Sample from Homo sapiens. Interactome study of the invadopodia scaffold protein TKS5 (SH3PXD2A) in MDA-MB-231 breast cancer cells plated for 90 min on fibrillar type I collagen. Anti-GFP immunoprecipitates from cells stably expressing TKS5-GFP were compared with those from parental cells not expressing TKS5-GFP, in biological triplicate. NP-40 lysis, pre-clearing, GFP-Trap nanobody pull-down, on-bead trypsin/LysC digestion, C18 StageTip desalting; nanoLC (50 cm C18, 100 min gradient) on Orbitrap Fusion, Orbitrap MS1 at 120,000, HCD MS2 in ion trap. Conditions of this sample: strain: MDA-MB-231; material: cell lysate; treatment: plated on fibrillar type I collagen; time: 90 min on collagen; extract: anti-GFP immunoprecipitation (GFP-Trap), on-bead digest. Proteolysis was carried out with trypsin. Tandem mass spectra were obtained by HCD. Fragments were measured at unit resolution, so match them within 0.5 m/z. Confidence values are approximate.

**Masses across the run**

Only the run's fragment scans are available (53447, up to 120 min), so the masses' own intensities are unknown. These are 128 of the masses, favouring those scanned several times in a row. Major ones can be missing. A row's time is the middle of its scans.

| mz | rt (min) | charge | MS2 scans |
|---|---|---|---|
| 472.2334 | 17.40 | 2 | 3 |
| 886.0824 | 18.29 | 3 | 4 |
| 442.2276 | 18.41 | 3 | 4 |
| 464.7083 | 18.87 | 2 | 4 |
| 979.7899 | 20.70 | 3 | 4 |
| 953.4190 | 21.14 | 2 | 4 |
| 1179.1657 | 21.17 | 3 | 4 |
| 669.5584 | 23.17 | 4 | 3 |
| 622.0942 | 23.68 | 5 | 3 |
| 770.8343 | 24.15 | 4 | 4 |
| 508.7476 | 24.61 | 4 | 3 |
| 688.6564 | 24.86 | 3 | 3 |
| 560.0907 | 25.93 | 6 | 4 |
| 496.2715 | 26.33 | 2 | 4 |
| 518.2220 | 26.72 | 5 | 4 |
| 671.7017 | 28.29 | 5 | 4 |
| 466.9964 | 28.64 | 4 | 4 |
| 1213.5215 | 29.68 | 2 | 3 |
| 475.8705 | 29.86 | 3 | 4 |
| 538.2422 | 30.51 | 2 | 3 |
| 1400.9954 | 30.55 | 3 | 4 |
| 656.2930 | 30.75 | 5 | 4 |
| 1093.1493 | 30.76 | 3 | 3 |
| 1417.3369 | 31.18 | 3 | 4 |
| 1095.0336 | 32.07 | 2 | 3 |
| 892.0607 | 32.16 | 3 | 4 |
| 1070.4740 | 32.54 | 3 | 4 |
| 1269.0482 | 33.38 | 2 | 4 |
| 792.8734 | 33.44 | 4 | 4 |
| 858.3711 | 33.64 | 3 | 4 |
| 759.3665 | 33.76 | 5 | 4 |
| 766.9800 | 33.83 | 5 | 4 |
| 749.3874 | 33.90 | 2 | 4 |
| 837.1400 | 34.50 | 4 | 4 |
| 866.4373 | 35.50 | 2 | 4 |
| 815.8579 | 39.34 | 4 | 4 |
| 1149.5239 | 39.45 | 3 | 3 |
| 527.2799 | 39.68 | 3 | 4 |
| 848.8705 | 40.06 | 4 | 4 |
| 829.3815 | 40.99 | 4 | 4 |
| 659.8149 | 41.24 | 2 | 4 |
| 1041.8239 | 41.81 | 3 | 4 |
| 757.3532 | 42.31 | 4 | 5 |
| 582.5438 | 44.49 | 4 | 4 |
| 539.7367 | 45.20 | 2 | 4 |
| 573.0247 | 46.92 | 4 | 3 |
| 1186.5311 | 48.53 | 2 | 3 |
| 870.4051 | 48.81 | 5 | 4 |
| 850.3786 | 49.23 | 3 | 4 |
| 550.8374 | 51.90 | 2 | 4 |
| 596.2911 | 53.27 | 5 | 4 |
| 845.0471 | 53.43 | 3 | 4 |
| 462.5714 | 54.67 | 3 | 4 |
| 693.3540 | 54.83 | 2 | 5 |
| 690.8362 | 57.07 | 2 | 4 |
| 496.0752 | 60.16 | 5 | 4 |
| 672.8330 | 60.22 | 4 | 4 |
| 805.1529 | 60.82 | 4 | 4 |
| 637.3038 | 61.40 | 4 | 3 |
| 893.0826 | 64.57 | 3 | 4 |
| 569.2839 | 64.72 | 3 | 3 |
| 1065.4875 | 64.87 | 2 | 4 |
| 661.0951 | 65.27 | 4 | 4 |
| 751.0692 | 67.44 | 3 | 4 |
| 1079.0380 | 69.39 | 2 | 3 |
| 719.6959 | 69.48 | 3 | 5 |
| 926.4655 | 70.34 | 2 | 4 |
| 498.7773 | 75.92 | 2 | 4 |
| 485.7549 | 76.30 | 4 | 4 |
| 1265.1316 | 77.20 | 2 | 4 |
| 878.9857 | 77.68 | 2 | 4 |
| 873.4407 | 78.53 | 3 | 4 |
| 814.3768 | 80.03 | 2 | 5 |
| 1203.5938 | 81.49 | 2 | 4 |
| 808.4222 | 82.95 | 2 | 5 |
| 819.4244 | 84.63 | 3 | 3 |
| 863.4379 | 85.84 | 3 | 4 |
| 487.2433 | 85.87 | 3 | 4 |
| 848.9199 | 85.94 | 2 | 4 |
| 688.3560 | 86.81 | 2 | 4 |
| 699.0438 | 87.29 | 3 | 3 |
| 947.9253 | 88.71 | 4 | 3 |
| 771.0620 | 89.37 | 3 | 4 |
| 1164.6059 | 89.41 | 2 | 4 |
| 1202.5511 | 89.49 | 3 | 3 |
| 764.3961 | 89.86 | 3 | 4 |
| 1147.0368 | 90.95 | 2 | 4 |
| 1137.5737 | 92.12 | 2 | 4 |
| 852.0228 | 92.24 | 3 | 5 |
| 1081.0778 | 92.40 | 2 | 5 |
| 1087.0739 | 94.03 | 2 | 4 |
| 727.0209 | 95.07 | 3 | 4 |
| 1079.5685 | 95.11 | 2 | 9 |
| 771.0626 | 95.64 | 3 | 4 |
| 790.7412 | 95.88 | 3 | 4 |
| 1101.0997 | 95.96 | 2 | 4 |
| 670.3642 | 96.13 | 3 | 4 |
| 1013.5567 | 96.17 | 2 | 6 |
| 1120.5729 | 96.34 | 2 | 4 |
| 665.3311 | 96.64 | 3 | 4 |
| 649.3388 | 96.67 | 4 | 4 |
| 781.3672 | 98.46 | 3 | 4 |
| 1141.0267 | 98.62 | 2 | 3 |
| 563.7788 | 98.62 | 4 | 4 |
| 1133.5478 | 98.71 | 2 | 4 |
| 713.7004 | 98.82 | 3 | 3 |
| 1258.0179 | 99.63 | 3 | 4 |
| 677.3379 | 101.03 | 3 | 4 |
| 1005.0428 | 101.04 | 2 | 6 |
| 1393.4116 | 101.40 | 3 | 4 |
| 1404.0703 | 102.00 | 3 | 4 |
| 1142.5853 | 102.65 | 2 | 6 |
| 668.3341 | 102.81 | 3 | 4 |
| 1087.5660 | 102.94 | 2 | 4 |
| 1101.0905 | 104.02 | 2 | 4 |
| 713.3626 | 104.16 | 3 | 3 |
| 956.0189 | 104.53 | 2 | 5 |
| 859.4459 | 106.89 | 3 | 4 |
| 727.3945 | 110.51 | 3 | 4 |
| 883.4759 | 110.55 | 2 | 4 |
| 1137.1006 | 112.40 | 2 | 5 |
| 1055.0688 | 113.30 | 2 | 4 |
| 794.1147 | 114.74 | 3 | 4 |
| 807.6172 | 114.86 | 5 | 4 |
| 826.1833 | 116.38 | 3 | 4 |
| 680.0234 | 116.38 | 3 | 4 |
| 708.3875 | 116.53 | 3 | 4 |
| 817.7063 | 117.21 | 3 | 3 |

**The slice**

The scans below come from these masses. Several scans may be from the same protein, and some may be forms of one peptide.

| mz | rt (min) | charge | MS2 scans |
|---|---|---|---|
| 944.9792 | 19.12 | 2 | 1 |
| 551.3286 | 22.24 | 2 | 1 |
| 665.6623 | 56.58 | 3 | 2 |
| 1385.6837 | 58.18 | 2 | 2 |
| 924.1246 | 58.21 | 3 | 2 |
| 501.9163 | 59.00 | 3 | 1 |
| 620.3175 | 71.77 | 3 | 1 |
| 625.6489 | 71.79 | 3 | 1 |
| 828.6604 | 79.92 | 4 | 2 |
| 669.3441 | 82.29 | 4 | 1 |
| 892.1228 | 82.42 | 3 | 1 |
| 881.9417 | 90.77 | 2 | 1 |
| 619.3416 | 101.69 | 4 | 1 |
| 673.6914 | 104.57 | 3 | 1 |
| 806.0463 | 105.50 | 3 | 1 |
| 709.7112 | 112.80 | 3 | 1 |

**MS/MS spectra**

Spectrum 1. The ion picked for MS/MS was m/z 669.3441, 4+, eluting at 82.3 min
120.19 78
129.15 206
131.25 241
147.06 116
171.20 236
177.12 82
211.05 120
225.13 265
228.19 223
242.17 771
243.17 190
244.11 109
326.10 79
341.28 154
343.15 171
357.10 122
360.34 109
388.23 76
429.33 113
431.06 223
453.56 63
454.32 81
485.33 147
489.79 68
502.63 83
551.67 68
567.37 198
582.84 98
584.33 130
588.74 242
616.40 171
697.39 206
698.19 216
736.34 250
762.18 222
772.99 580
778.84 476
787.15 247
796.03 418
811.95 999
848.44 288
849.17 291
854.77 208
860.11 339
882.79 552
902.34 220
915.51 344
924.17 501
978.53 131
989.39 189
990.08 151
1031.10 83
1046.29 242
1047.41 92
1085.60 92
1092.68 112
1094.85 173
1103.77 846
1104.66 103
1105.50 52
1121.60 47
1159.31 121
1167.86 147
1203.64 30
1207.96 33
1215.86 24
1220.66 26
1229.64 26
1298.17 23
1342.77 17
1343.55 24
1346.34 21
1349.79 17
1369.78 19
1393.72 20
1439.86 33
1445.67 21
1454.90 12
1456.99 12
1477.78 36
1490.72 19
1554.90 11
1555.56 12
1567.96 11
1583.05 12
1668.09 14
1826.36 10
Best match: IQVQDLMQQLEKQNSEMEQKVK
How sure: 99%
Source protein: Golgin subfamily A member 4 (GOLGA4, Q13439)
Annotation: 129.15 [y1-H2O]; 147.06 [y1]; 171.20 [b3²⁺]; 225.13 [b2-NH3]; 228.19 [y2-H2O]; 242.17 [b2]; 341.28 [b3]; 485.33 [y4-NH3]; 489.79 [y8²⁺]; 567.37 [b5-NH3]; 584.33 [b5]; 616.40 [y15³⁺]; 697.39 [b6]; 736.34 [y18³⁺]; 762.18 [y6]; 772.99 [y19-H2O³⁺]; 778.84 [y19³⁺]; 787.15 [y13-H2O²⁺]; 796.03 [y13²⁺]; 811.95 [y20³⁺]; 849.17 [b14²⁺]; 854.77 [y21³⁺]; 860.11 [y14²⁺]; 924.17 [y15²⁺]; 978.53 [y8]; 989.39 [y16²⁺]; 1046.29 [y17²⁺]; 1092.68 [y9]; 1103.77 [y18²⁺]; 1167.86 [y19²⁺]; 1203.64 [y10-NH3]; 1207.96 [y20-H2O²⁺]; 1220.66 [y10]; 1454.90 [b12]; 1477.78 [y12]

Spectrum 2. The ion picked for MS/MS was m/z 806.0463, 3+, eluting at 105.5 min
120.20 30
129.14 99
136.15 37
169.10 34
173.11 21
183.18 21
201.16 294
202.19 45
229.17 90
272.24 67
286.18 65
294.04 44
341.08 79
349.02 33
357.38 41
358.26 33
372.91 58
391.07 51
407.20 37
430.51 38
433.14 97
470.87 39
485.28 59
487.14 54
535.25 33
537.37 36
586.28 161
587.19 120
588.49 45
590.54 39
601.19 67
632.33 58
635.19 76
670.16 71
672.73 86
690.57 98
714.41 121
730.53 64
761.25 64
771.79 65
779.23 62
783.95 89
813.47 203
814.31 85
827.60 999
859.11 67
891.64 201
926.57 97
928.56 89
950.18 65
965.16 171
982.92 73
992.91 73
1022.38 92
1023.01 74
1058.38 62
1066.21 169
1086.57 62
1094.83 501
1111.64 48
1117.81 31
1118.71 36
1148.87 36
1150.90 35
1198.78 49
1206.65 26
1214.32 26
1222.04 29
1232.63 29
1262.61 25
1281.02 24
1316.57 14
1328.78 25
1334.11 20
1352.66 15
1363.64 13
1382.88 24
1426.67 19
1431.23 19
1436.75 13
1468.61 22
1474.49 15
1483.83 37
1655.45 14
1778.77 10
Best match: DLGSDFQPPDFRDLPEWEPR
How sure: 99%
Source protein: Microtubule cross-linking factor 2 (MTCL2, O94964)
Annotation: 120.20 [F immonium]; 201.16 [a2 or y3²⁺]; 229.17 [b2]; 272.24 [y2]; 286.18 [b3]; 407.20 [y6²⁺]; 635.19 [b6]; 672.73 [y10²⁺]; 730.53 [y11²⁺]; 779.23 [y12²⁺]; 813.47 [y6]; 814.31 [y6 iso1]; 827.60 [y13²⁺]; 891.64 [y14²⁺]; 926.57 [y7]; 965.16 [y15²⁺]; 1022.38 [y16²⁺]; 1066.21 [y17²⁺]; 1094.83 [y18²⁺]

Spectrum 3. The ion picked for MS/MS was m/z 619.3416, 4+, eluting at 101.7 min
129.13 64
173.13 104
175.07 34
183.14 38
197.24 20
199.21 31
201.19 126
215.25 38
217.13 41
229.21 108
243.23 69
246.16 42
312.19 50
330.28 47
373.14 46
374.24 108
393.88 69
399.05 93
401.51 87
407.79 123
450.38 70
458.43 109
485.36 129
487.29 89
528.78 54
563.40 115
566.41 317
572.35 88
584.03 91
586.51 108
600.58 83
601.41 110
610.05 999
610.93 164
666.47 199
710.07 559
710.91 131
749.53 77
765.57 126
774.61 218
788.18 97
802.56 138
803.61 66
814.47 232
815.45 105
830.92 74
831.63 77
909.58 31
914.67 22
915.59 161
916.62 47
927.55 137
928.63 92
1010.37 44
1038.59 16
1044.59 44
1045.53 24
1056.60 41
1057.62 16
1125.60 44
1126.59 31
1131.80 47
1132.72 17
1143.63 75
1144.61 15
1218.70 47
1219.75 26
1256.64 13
Best match: LDVKQTELESLSSELSEVLKAR
How sure: 99%
Source protein: Golgin subfamily A member 4 (GOLGA4, Q13439)
Annotation: 175.07 [y1]; 201.19 [a2]; 229.21 [b2 or y2-NH3]; 246.16 [y2]; 374.24 [y3]; 407.79 [b7²⁺]; 458.43 [y8²⁺]; 487.29 [y4]; 528.78 [b9²⁺]; 566.41 [b5-H2O or y10²⁺]; 572.35 [b10²⁺]; 586.51 [y5]; 610.05 [y11²⁺]; 666.47 [y12²⁺]; 710.07 [y13²⁺]; 765.57 [y14-H2O²⁺]; 774.61 [y14²⁺]; 788.18 [y21³⁺]; 802.56 [y7]; 803.61 [y7 iso1]; 814.47 [b7]; 815.45 [b7 iso1]; 830.92 [y15²⁺]; 909.58 [b8-H2O]; 915.59 [y8]; 916.62 [y8 iso1]; 927.55 [b8]; 928.63 [b8 iso1]; 1038.59 [b9-H2O]; 1044.59 [y9]; 1045.53 [y9 iso1]; 1056.60 [b9]; 1057.62 [b9 iso1]; 1125.60 [b10-H2O]; 1131.80 [y10]; 1132.72 [y10 iso1]; 1143.63 [b10]; 1144.61 [b10 iso1]; 1218.70 [y11]; 1219.75 [y11 iso1]; 1256.64 [b11]

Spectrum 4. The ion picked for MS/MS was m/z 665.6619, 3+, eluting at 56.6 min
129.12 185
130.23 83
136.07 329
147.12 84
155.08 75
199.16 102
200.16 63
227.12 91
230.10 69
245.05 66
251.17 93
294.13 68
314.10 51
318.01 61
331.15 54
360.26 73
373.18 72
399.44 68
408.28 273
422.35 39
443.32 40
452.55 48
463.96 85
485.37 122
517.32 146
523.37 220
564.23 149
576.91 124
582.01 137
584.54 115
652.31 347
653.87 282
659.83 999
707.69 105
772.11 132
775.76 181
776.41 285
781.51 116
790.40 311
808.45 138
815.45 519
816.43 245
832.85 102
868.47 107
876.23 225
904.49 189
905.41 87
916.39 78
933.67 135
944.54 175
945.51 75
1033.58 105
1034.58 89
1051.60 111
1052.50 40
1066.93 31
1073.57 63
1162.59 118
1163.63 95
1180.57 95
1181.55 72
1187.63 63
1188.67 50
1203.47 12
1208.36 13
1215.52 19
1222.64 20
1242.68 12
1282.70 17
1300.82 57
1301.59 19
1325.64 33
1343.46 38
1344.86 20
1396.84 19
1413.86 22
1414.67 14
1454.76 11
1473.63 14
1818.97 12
Best match: EDSIHILNEEYETKFK
How sure: 99%
Source protein: Golgin subfamily A member 4 (GOLGA4, Q13439)
Annotation: 129.12 [y1-H2O]; 136.07 [Y immonium]; 147.12 [y1]; 227.12 [b2-H2O]; 245.05 [b2]; 294.13 [y2]; 314.10 [b3-H2O]; 408.28 [y6²⁺]; 422.35 [y3]; 517.32 [b9-H2O²⁺]; 523.37 [y4]; 564.23 [b5-H2O]; 582.01 [b10-H2O²⁺]; 584.54 [y14³⁺]; 652.31 [y5]; 659.83 [prec-H2O³⁺]; 707.69 [y11²⁺]; 775.76 [y12²⁺]; 790.40 [b7-H2O]; 808.45 [b7]; 815.45 [y6]; 816.43 [y6 iso1]; 832.85 [y13²⁺]; 876.23 [y14²⁺]; 904.49 [b8-H2O]; 905.41 [b8-H2O iso1]; 933.67 [y15²⁺]; 944.54 [y7]; 945.51 [y7 iso1]; 1033.58 [b9-H2O]; 1051.60 [b9]; 1052.50 [b9 iso1]; 1073.57 [y8]; 1162.59 [b10-H2O]; 1163.63 [b10-H2O iso1]; 1180.57 [b10]; 1181.55 [b10 iso1]; 1187.63 [y9]; 1188.67 [y9 iso1]; 1300.82 [y10]; 1325.64 [b11-H2O]; 1413.86 [y11]; 1414.67 [y11 iso1]

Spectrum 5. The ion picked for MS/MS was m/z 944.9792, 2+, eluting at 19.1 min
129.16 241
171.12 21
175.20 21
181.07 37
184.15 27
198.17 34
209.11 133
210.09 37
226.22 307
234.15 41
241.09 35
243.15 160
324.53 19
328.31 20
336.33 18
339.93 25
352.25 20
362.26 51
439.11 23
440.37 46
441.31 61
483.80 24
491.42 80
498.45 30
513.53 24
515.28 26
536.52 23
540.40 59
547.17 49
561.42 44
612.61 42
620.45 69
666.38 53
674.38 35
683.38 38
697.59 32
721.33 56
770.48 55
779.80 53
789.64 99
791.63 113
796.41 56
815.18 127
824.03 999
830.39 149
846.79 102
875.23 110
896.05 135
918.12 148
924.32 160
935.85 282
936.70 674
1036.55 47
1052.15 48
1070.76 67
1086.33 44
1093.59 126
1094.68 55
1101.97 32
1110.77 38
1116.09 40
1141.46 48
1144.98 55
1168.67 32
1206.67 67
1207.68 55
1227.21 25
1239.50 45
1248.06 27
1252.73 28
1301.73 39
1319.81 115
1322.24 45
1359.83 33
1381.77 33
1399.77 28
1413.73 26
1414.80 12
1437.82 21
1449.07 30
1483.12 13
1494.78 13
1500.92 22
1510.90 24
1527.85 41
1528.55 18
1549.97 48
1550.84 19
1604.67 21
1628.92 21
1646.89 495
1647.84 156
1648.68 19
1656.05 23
Best match: NKPTELLEENTEEKSK
How sure: 99%
Source protein: Golgin subfamily A member 4 (GOLGA4, Q13439)
Annotation: 129.16 [y1-H2O]; 226.22 [b2-NH3]; 234.15 [y2]; 243.15 [b2]; 362.26 [y3]; 441.31 [b4]; 491.42 [y4]; 620.45 [y5]; 666.38 [b6-NH3]; 683.38 [b6]; 721.33 [y6]; 796.41 [b7]; 815.18 [y14-H2O²⁺]; 824.03 [y14²⁺]; 935.85 [prec-H2O²⁺]; 1036.55 [b9-H2O]; 1093.59 [y9]; 1094.68 [y9 iso1]; 1168.67 [b10]; 1206.67 [y10]; 1207.68 [y10 iso1]; 1252.73 [b11-NH3]; 1301.73 [y11-H2O]; 1319.81 [y11]; 1381.77 [b12-NH3]; 1527.85 [b13]; 1549.97 [y13]; 1550.84 [y13 iso1]; 1628.92 [y14-H2O]; 1646.89 [y14]; 1647.84 [y14 iso1]

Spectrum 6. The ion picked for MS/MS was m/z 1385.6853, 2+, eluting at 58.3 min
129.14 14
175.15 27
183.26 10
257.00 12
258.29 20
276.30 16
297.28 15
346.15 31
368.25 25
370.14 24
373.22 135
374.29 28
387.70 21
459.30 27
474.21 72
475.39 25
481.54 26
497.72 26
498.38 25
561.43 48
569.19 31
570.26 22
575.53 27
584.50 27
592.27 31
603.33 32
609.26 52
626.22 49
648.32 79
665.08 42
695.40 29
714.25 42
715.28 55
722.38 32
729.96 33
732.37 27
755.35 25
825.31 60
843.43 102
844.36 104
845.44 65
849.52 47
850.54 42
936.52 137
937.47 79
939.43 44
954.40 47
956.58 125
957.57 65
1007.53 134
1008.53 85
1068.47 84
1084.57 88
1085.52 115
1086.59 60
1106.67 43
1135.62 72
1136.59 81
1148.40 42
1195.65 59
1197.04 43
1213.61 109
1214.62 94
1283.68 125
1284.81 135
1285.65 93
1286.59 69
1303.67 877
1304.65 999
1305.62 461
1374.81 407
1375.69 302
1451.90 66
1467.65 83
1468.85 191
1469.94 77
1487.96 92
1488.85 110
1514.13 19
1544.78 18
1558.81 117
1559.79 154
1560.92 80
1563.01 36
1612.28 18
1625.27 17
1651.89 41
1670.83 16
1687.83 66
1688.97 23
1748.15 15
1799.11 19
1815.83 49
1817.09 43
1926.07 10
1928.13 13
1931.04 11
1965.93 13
Best match: ISEEQQQLQQALAPAQASSNSSTPTR
How sure: 99%
Source protein: Golgin subfamily A member 4 (GOLGA4, Q13439)
Annotation: 175.15 [y1]; 183.26 [b2-H2O]; 276.30 [y2]; 373.22 [y3]; 374.29 [y3 iso1]; 459.30 [b4]; 474.21 [y4]; 475.39 [y4 iso1]; 561.43 [y5]; 569.19 [b5-H2O]; 648.32 [y6]; 715.28 [b6]; 825.31 [b7-H2O]; 843.43 [b7]; 844.36 [y17²⁺]; 849.52 [y8]; 936.52 [y9]; 937.47 [y9 iso1]; 939.43 [b8-NH3]; 956.58 [b8]; 957.57 [b8 iso1]; 1007.53 [y10]; 1008.53 [y10 iso1]; 1084.57 [b9]; 1135.62 [y11]; 1195.65 [b10-NH3]; 1283.68 [b11]; 1303.67 [y13]; 1374.81 [y14]; 1375.69 [y14 iso1]; 1467.65 [b13]; 1487.96 [y15]; 1558.81 [y16]; 1817.09 [b17-H2O]

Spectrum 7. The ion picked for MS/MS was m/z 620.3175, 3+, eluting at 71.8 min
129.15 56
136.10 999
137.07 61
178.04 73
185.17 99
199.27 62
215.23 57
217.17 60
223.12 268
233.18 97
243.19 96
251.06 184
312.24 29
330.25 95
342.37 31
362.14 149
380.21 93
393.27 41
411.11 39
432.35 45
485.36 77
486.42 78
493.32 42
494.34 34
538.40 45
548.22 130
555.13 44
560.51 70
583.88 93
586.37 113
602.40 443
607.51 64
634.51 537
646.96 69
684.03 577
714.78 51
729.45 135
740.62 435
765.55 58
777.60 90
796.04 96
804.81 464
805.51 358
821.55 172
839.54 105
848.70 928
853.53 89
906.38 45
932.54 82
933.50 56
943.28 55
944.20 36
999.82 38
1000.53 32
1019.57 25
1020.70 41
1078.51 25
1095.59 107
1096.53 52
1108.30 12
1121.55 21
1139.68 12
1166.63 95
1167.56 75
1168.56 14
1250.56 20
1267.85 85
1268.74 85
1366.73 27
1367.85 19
Best match: YSELVTAYQMLQREK
How sure: 99%
Source protein: Golgin subfamily A member 4 (GOLGA4, Q13439)
Annotation: 129.15 [y1-H2O]; 136.10 [Y immonium]; 223.12 [a2]; 233.18 [b2-H2O]; 251.06 [b2]; 362.14 [b3-H2O]; 380.21 [b3]; 432.35 [y3]; 493.32 [b4]; 548.22 [y8²⁺]; 583.88 [y9²⁺]; 634.51 [y10²⁺]; 684.03 [y11²⁺]; 740.62 [y12²⁺]; 796.04 [y13-H2O²⁺]; 804.81 [y13²⁺]; 839.54 [y14-H2O²⁺]; 848.70 [y14²⁺]; 932.54 [y7]; 933.50 [y7 iso1]; 1078.51 [y8-NH3]; 1095.59 [y8]; 1096.53 [y8 iso1]; 1166.63 [y9]; 1167.56 [y9 iso1]; 1267.85 [y10]; 1268.74 [y10 iso1]; 1366.73 [y11]; 1367.85 [y11 iso1]

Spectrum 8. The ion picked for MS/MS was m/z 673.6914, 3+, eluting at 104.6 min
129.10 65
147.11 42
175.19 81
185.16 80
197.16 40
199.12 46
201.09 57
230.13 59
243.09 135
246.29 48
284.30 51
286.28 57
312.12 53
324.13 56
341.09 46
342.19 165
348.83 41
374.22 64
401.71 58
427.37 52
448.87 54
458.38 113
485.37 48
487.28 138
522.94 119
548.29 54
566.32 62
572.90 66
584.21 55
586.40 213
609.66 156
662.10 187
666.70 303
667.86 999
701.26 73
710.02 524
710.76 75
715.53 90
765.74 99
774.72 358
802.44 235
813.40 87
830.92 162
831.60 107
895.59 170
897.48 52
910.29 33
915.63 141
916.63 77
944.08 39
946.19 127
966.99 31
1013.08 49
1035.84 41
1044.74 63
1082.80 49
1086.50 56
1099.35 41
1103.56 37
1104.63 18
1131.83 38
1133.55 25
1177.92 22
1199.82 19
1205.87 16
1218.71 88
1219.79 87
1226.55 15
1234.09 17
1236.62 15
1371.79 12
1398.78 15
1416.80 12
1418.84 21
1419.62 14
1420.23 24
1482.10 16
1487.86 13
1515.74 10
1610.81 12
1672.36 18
Against scan 3, this peptide measures about 455.28 Da lighter. Recurring here: scan 3's y8, y8²⁺, y9, y11, y12²⁺, y13²⁺, y14²⁺ and y15²⁺.
Best match: QTELESLSSELSEVLKAR
How sure: 99%
Source protein: Golgin subfamily A member 4 (GOLGA4, Q13439)
Annotation: 175.19 [y1]; 230.13 [b2]; 246.29 [y2]; 341.09 [b3-H2O]; 342.19 [b3-NH3]; 374.22 [y3]; 458.38 [y8²⁺]; 487.28 [y4]; 522.94 [y9²⁺]; 566.32 [y10²⁺]; 584.21 [b5-NH3]; 586.40 [y5]; 609.66 [b11²⁺ or y11²⁺]; 666.70 [y12²⁺]; 667.86 [prec-H2O³⁺]; 710.02 [y13²⁺]; 715.53 [y6]; 765.74 [y14-H2O²⁺]; 774.72 [y14²⁺]; 802.44 [y7]; 830.92 [y15²⁺]; 895.59 [y16²⁺]; 915.63 [y8]; 916.63 [y8 iso1]; 946.19 [y17²⁺]; 1044.74 [y9]; 1086.50 [b10-H2O]; 1218.71 [y11]; 1418.84 [y13]

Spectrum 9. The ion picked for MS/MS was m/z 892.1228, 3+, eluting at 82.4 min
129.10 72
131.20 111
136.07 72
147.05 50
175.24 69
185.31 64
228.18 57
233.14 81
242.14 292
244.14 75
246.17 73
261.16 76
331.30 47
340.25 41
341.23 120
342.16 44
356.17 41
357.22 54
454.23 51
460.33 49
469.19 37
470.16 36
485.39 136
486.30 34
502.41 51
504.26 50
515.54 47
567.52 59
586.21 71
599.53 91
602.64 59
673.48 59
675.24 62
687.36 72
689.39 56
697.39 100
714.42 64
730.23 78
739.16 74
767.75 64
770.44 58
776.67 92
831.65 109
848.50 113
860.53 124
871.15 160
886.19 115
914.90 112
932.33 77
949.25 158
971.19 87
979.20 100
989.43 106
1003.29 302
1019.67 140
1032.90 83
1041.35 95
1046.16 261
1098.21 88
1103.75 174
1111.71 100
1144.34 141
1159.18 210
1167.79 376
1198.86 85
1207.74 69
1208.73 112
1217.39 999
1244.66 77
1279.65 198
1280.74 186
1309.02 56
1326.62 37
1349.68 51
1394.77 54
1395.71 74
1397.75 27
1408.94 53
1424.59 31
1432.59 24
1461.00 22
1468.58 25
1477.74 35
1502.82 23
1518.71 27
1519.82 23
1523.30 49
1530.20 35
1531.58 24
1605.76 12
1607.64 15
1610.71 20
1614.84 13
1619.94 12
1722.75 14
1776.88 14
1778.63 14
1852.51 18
Same neutral mass as scan 1, at another charge and at about the same time. Recurring here: scan 1's b3, b6, y1, y12, y16²⁺, y17²⁺, y18²⁺ and y19²⁺.
Best match: IQVQDLMQQLEKQNSEMEQKVK
How sure: 99%
Source protein: Golgin subfamily A member 4 (GOLGA4, Q13439)
Annotation: 129.10 [y1-H2O]; 147.05 [y1]; 228.18 [y2-H2O]; 242.14 [b2]; 246.17 [y2]; 341.23 [b3]; 357.22 [y3-NH3]; 469.19 [b4]; 485.39 [y4-NH3]; 486.30 [y4-NH3 iso1]; 502.41 [y4]; 599.53 [b10²⁺]; 697.39 [b6]; 886.19 [prec-H2O³⁺]; 914.90 [y15-H2O²⁺]; 989.43 [y16²⁺]; 1046.16 [y17²⁺]; 1103.75 [y18²⁺]; 1167.79 [y19²⁺]; 1217.39 [y20²⁺]; 1326.62 [b11]; 1477.74 [y12]

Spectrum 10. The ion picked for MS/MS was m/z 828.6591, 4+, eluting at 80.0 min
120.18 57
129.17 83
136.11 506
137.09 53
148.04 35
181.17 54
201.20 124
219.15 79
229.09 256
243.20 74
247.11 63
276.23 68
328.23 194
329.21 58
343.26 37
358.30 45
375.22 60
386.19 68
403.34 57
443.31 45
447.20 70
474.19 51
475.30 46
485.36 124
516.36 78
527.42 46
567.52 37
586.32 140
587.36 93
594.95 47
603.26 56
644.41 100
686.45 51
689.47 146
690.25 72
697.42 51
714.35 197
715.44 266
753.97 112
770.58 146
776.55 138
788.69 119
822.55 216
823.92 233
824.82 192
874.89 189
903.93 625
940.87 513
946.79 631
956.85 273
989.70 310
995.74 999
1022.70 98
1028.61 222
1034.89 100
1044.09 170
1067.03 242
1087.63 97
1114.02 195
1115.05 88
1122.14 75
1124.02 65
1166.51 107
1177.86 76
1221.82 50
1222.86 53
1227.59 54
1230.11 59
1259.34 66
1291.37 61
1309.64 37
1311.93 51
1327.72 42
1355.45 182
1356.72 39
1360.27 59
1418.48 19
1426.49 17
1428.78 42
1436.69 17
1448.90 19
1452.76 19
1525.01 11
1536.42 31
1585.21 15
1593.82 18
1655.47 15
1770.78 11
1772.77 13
Best match: LDVFQSYQSATHEQTKAYEEQLAQLQQK
How sure: 99%
Source protein: Golgin subfamily A member 4 (GOLGA4, Q13439)
Annotation: 120.18 [F immonium]; 129.17 [y1-H2O]; 136.11 [Y immonium]; 201.20 [a2]; 229.09 [b2]; 328.23 [b3]; 358.30 [y6²⁺]; 386.19 [y3-NH3]; 403.34 [y3]; 516.36 [y4]; 586.32 [b5-NH3]; 603.26 [b5]; 644.41 [y5]; 689.47 [b12²⁺ or y11²⁺]; 697.42 [y6-H2O]; 715.44 [y6]; 753.97 [b13²⁺]; 874.89 [y22³⁺]; 903.93 [y15²⁺ or y23³⁺]; 940.87 [y24-H2O³⁺ or y24-NH3³⁺]; 946.79 [y24³⁺]; 956.85 [y8]; 989.70 [y25-H2O³⁺]; 995.74 [y25³⁺]; 1022.70 [y26-H2O³⁺]; 1067.03 [y27³⁺]; 1114.02 [b19²⁺]; 1166.51 [y20²⁺]; 1230.11 [y21²⁺]; 1311.93 [y22²⁺]; 1355.45 [y23²⁺]

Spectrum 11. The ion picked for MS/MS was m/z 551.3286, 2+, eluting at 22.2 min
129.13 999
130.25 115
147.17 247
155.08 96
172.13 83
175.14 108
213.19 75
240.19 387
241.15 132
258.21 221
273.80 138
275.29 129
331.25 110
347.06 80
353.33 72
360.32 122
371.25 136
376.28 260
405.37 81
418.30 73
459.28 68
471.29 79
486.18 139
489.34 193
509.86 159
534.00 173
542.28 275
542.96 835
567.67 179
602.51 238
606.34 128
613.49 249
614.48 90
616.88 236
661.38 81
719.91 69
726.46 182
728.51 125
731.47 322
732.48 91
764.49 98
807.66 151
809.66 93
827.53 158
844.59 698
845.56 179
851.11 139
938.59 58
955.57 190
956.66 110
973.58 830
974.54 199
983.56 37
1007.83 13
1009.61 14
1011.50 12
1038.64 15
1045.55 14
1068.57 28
Best match: KEIEILTQK
How sure: 99%
Source protein: Golgin subfamily A member 4 (GOLGA4, Q13439)
Annotation: 129.13 [y1-H2O]; 147.17 [y1]; 240.19 [b2-H2O]; 258.21 [b2]; 275.29 [y2]; 353.33 [b3-H2O]; 371.25 [b3]; 376.28 [y3]; 471.29 [y4-H2O]; 489.34 [y4]; 542.28 [prec-H2O²⁺]; 602.51 [y5]; 613.49 [b5]; 614.48 [b5 iso1]; 726.46 [b6]; 731.47 [y6]; 732.48 [y6 iso1]; 827.53 [b7]; 844.59 [y7]; 845.56 [y7 iso1]; 938.59 [b8-NH3]; 955.57 [b8]; 956.66 [b8 iso1]; 973.58 [y8]; 974.54 [y8 iso1]

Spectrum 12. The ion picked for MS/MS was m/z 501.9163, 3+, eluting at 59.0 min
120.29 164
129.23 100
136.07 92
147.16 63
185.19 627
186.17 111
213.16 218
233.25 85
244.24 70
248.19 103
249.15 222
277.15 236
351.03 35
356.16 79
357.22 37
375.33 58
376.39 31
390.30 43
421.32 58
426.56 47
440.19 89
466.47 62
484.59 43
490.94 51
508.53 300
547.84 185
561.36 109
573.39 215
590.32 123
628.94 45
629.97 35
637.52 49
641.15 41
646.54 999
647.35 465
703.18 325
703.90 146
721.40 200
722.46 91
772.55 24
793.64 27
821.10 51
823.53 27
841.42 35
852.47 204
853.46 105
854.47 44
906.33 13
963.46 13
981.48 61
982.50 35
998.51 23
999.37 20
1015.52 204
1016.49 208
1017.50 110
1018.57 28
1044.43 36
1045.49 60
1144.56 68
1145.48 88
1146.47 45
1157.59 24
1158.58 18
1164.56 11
Best match: VLFEYMMGRETK
How sure: 99%
Source protein: Golgin subfamily A member 4 (GOLGA4, Q13439)
Annotation: 120.29 [F immonium]; 136.07 [Y immonium]; 147.16 [y1]; 185.19 [a2]; 213.16 [b2]; 248.19 [y2]; 508.53 [y8²⁺]; 590.32 [y5]; 628.94 [b10²⁺]; 646.54 [y10²⁺]; 703.18 [y11²⁺]; 721.40 [y6]; 722.46 [y6 iso1]; 852.47 [y7]; 853.46 [y7 iso1]; 998.51 [y8-NH3]; 1015.52 [y8]; 1144.56 [y9]

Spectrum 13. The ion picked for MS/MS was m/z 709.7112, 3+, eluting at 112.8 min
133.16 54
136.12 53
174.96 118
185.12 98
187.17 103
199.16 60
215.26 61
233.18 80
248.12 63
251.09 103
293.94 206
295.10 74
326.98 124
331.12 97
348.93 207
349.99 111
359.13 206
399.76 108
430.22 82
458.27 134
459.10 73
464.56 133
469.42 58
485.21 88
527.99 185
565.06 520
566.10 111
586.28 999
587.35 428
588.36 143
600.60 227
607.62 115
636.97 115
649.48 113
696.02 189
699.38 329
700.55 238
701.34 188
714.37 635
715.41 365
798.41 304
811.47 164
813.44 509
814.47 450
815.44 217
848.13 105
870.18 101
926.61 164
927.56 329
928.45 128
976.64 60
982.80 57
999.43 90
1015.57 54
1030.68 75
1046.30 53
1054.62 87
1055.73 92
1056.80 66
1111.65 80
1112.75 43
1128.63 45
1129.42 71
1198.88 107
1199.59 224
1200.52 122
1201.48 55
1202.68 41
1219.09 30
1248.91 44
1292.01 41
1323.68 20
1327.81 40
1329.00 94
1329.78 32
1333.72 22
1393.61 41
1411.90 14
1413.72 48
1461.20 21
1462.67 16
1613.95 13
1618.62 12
Best match: ENSVAVKVVQGPAGGDN(+0.98)SKLR at M+1
How sure: 30%
Could also be: EN(+0.98)SVAVKVVQGPAGGDNSKLR at M+1 (15%)
Source protein: Unconventional myosin-Ia (MYO1A, Q9UBC5), if the peptide is right
Annotation under the best match: 174.96 [y1]; 251.09 [b5²⁺]; 331.12 [b3]; 430.22 [b4]; 485.21 [y4-H2O]; 527.99 [b10²⁺ or y11-H2O²⁺]; 699.38 [y14²⁺]; 813.44 [y16²⁺]; 926.61 [b9]; 976.64 [b20²⁺]; 999.43 [y20²⁺]; 1015.57 [y10]; 1054.62 [b10]; 1111.65 [b11]; 1112.75 [b11 iso1]; 1393.61 [b15]

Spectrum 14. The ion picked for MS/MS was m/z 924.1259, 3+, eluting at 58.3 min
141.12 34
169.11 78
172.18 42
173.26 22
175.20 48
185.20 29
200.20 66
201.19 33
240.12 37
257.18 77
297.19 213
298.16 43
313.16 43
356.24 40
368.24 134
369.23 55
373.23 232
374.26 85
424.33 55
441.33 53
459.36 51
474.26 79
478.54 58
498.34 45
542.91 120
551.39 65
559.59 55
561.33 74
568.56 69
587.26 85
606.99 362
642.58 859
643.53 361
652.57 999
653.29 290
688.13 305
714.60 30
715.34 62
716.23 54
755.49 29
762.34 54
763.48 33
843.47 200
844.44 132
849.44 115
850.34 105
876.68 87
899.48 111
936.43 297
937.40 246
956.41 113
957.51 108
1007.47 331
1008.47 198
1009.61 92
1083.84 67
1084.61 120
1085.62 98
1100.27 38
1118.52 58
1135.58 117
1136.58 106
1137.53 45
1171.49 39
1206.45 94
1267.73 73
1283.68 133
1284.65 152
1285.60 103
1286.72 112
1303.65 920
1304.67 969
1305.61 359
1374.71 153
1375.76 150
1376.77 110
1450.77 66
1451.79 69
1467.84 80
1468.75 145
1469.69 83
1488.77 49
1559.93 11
Same neutral mass as scan 6, at another charge and at about the same time. The peaks in common include scan 6's y4, y5, y8, y9, y10, y11, y13 and y14.
Best match: ISEEQQQLQQALAPAQASSNSSTPTR
How sure: 99%
Source protein: Golgin subfamily A member 4 (GOLGA4, Q13439)
Annotation: 175.20 [y1]; 201.19 [b2]; 356.24 [y3-NH3]; 373.23 [y3]; 374.26 [y3 iso1]; 459.36 [b4]; 474.26 [y4]; 542.91 [b9²⁺]; 561.33 [y5]; 587.26 [b5]; 606.99 [b10²⁺]; 642.58 [b11²⁺]; 652.57 [y13²⁺]; 688.13 [y14²⁺]; 715.34 [b6]; 762.34 [y7]; 763.48 [y7 iso1]; 843.47 [b7]; 844.44 [b7 iso1]; 849.44 [y8]; 936.43 [y9]; 956.41 [b8]; 1007.47 [y10]; 1008.47 [y10 iso1]; 1084.61 [b9]; 1085.62 [b9 iso1]; 1118.52 [y11-NH3]; 1135.58 [y11]; 1136.58 [y11 iso1]; 1283.68 [b11]; 1303.65 [y13]; 1374.71 [y14]; 1375.76 [y14 iso1]; 1450.77 [b13-NH3]; 1451.79 [b13-NH3 iso1]; 1467.84 [b13]

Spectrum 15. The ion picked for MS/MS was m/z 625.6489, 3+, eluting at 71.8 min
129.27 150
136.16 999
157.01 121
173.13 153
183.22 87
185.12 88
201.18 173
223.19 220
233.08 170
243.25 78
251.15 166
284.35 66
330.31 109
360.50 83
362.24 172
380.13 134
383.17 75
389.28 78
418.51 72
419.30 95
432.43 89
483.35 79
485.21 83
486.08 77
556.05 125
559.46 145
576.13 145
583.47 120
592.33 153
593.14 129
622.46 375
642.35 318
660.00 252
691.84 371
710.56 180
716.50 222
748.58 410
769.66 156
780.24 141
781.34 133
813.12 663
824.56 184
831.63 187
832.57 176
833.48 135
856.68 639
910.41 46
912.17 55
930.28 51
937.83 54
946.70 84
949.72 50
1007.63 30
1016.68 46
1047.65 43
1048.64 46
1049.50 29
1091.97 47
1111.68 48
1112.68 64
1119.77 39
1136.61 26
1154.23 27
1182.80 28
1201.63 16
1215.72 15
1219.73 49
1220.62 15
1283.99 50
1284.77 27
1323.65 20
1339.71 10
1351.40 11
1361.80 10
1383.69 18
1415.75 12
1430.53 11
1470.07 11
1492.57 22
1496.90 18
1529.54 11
Compared with scan 7, the neutral mass is about 15.99 Da heavier. Shared peaks include that scan's b2, b3 and y3. Moved by the same mass, divided by the ion's charge: that scan's y8 to 1111.68, y8²⁺ to 556.05, y9 to 1182.80, y10²⁺ to 642.35, y11²⁺ to 691.84.
Best match: YSELVTAYQM(+15.99)LQREK
How sure: 99%
Source protein: Golgin subfamily A member 4 (GOLGA4, Q13439)
Annotation: 136.16 [Y immonium]; 223.19 [a2]; 233.08 [b2-H2O]; 251.15 [b2]; 362.24 [b3-H2O]; 380.13 [b3]; 432.43 [y3]; 556.05 [y8²⁺]; 592.33 [b5]; 642.35 [y10²⁺]; 691.84 [y11²⁺]; 748.58 [y12²⁺]; 813.12 [y13²⁺]; 856.68 [y14²⁺]; 1111.68 [y8]; 1182.80 [y9]

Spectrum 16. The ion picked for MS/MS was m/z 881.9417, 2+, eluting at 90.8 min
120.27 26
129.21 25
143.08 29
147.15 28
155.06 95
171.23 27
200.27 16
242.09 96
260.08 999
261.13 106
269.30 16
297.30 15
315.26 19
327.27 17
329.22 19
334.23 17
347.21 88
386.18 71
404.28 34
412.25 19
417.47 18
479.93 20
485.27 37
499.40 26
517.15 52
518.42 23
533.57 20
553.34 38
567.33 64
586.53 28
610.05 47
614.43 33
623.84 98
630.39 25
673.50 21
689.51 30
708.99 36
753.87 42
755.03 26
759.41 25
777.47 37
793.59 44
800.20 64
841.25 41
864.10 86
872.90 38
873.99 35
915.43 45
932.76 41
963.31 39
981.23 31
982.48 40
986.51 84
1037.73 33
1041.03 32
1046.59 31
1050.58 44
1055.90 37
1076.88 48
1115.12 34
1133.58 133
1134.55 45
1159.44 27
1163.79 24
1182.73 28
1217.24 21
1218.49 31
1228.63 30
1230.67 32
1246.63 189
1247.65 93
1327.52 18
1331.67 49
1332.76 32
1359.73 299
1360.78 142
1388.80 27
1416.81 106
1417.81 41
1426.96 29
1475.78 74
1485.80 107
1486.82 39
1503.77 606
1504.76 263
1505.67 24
Best match: EAVSARGEWFLLGSPGS
How sure: 99%
Source protein: MMS19 nucleotide excision repair protein homolog (MMS19, Q96T76)
Annotation: 242.09 [y3-H2O]; 260.08 [y3]; 347.21 [y4]; 386.18 [y5-H2O]; 404.28 [y5]; 517.15 [y6]; 614.43 [b6]; 623.84 [b11²⁺]; 630.39 [y7]; 759.41 [y8-H2O]; 777.47 [y8]; 986.51 [b9]; 1133.58 [b10]; 1134.55 [b10 iso1]; 1228.63 [b11-H2O]; 1246.63 [b11]; 1247.65 [b11 iso1]; 1359.73 [b12]; 1360.78 [b12 iso1]; 1416.81 [b13]; 1417.81 [b13 iso1]; 1475.78 [a14]; 1485.80 [b14-H2O]; 1503.77 [b14]; 1504.76 [b14 iso1]

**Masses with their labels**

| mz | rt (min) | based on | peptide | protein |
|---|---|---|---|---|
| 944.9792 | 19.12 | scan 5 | NKPTELLEENTEEKSK | GOLGA4 |
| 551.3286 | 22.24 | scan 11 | KEIEILTQK | GOLGA4 |
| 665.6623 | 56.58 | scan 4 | EDSIHILNEEYETKFK | GOLGA4 |
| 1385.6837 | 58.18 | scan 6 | ISEEQQQLQQALAPAQASSNSSTPTR | GOLGA4 |
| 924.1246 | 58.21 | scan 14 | ISEEQQQLQQALAPAQASSNSSTPTR | GOLGA4 |
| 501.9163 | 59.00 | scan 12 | VLFEYMMGRETK | GOLGA4 |
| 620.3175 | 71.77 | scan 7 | YSELVTAYQMLQREK | GOLGA4 |
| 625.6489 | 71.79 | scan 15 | YSELVTAYQM(+15.99)LQREK | GOLGA4 |
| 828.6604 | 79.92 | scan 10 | LDVFQSYQSATHEQTKAYEEQLAQLQQK | GOLGA4 |
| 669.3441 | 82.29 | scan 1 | IQVQDLMQQLEKQNSEMEQKVK | GOLGA4 |
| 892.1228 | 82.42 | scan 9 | IQVQDLMQQLEKQNSEMEQKVK | GOLGA4 |
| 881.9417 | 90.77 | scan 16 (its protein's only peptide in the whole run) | EAVSARGEWFLLGSPGS | MMS19 (rests on one peptide) |
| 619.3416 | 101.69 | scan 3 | LDVKQTELESLSSELSEVLKAR | GOLGA4 |
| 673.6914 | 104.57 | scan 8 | QTELESLSSELSEVLKAR | GOLGA4 |
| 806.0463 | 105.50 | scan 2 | DLGSDFQPPDFRDLPEWEPR | MTCL2 |
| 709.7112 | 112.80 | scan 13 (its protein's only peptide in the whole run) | ENSVAVKVVQGPAGGDN(+0.98)SKLR at M+1 (only a guess) | MYO1A, if the peptide is right (rests on one peptide) |

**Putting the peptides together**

- Scans 1, 3, 4, 5, 6, 7, 8, 9, 10, 11, 12, 14 and 15: 10 peptides of Golgin subfamily A member 4 (GOLGA4, Q13439). These scans cover residues 9-34, 157-171, 679-700, 800-827, 861-882, 922-930, 935-950, 1894-1909 and 2181-2192 of its 2230 residues.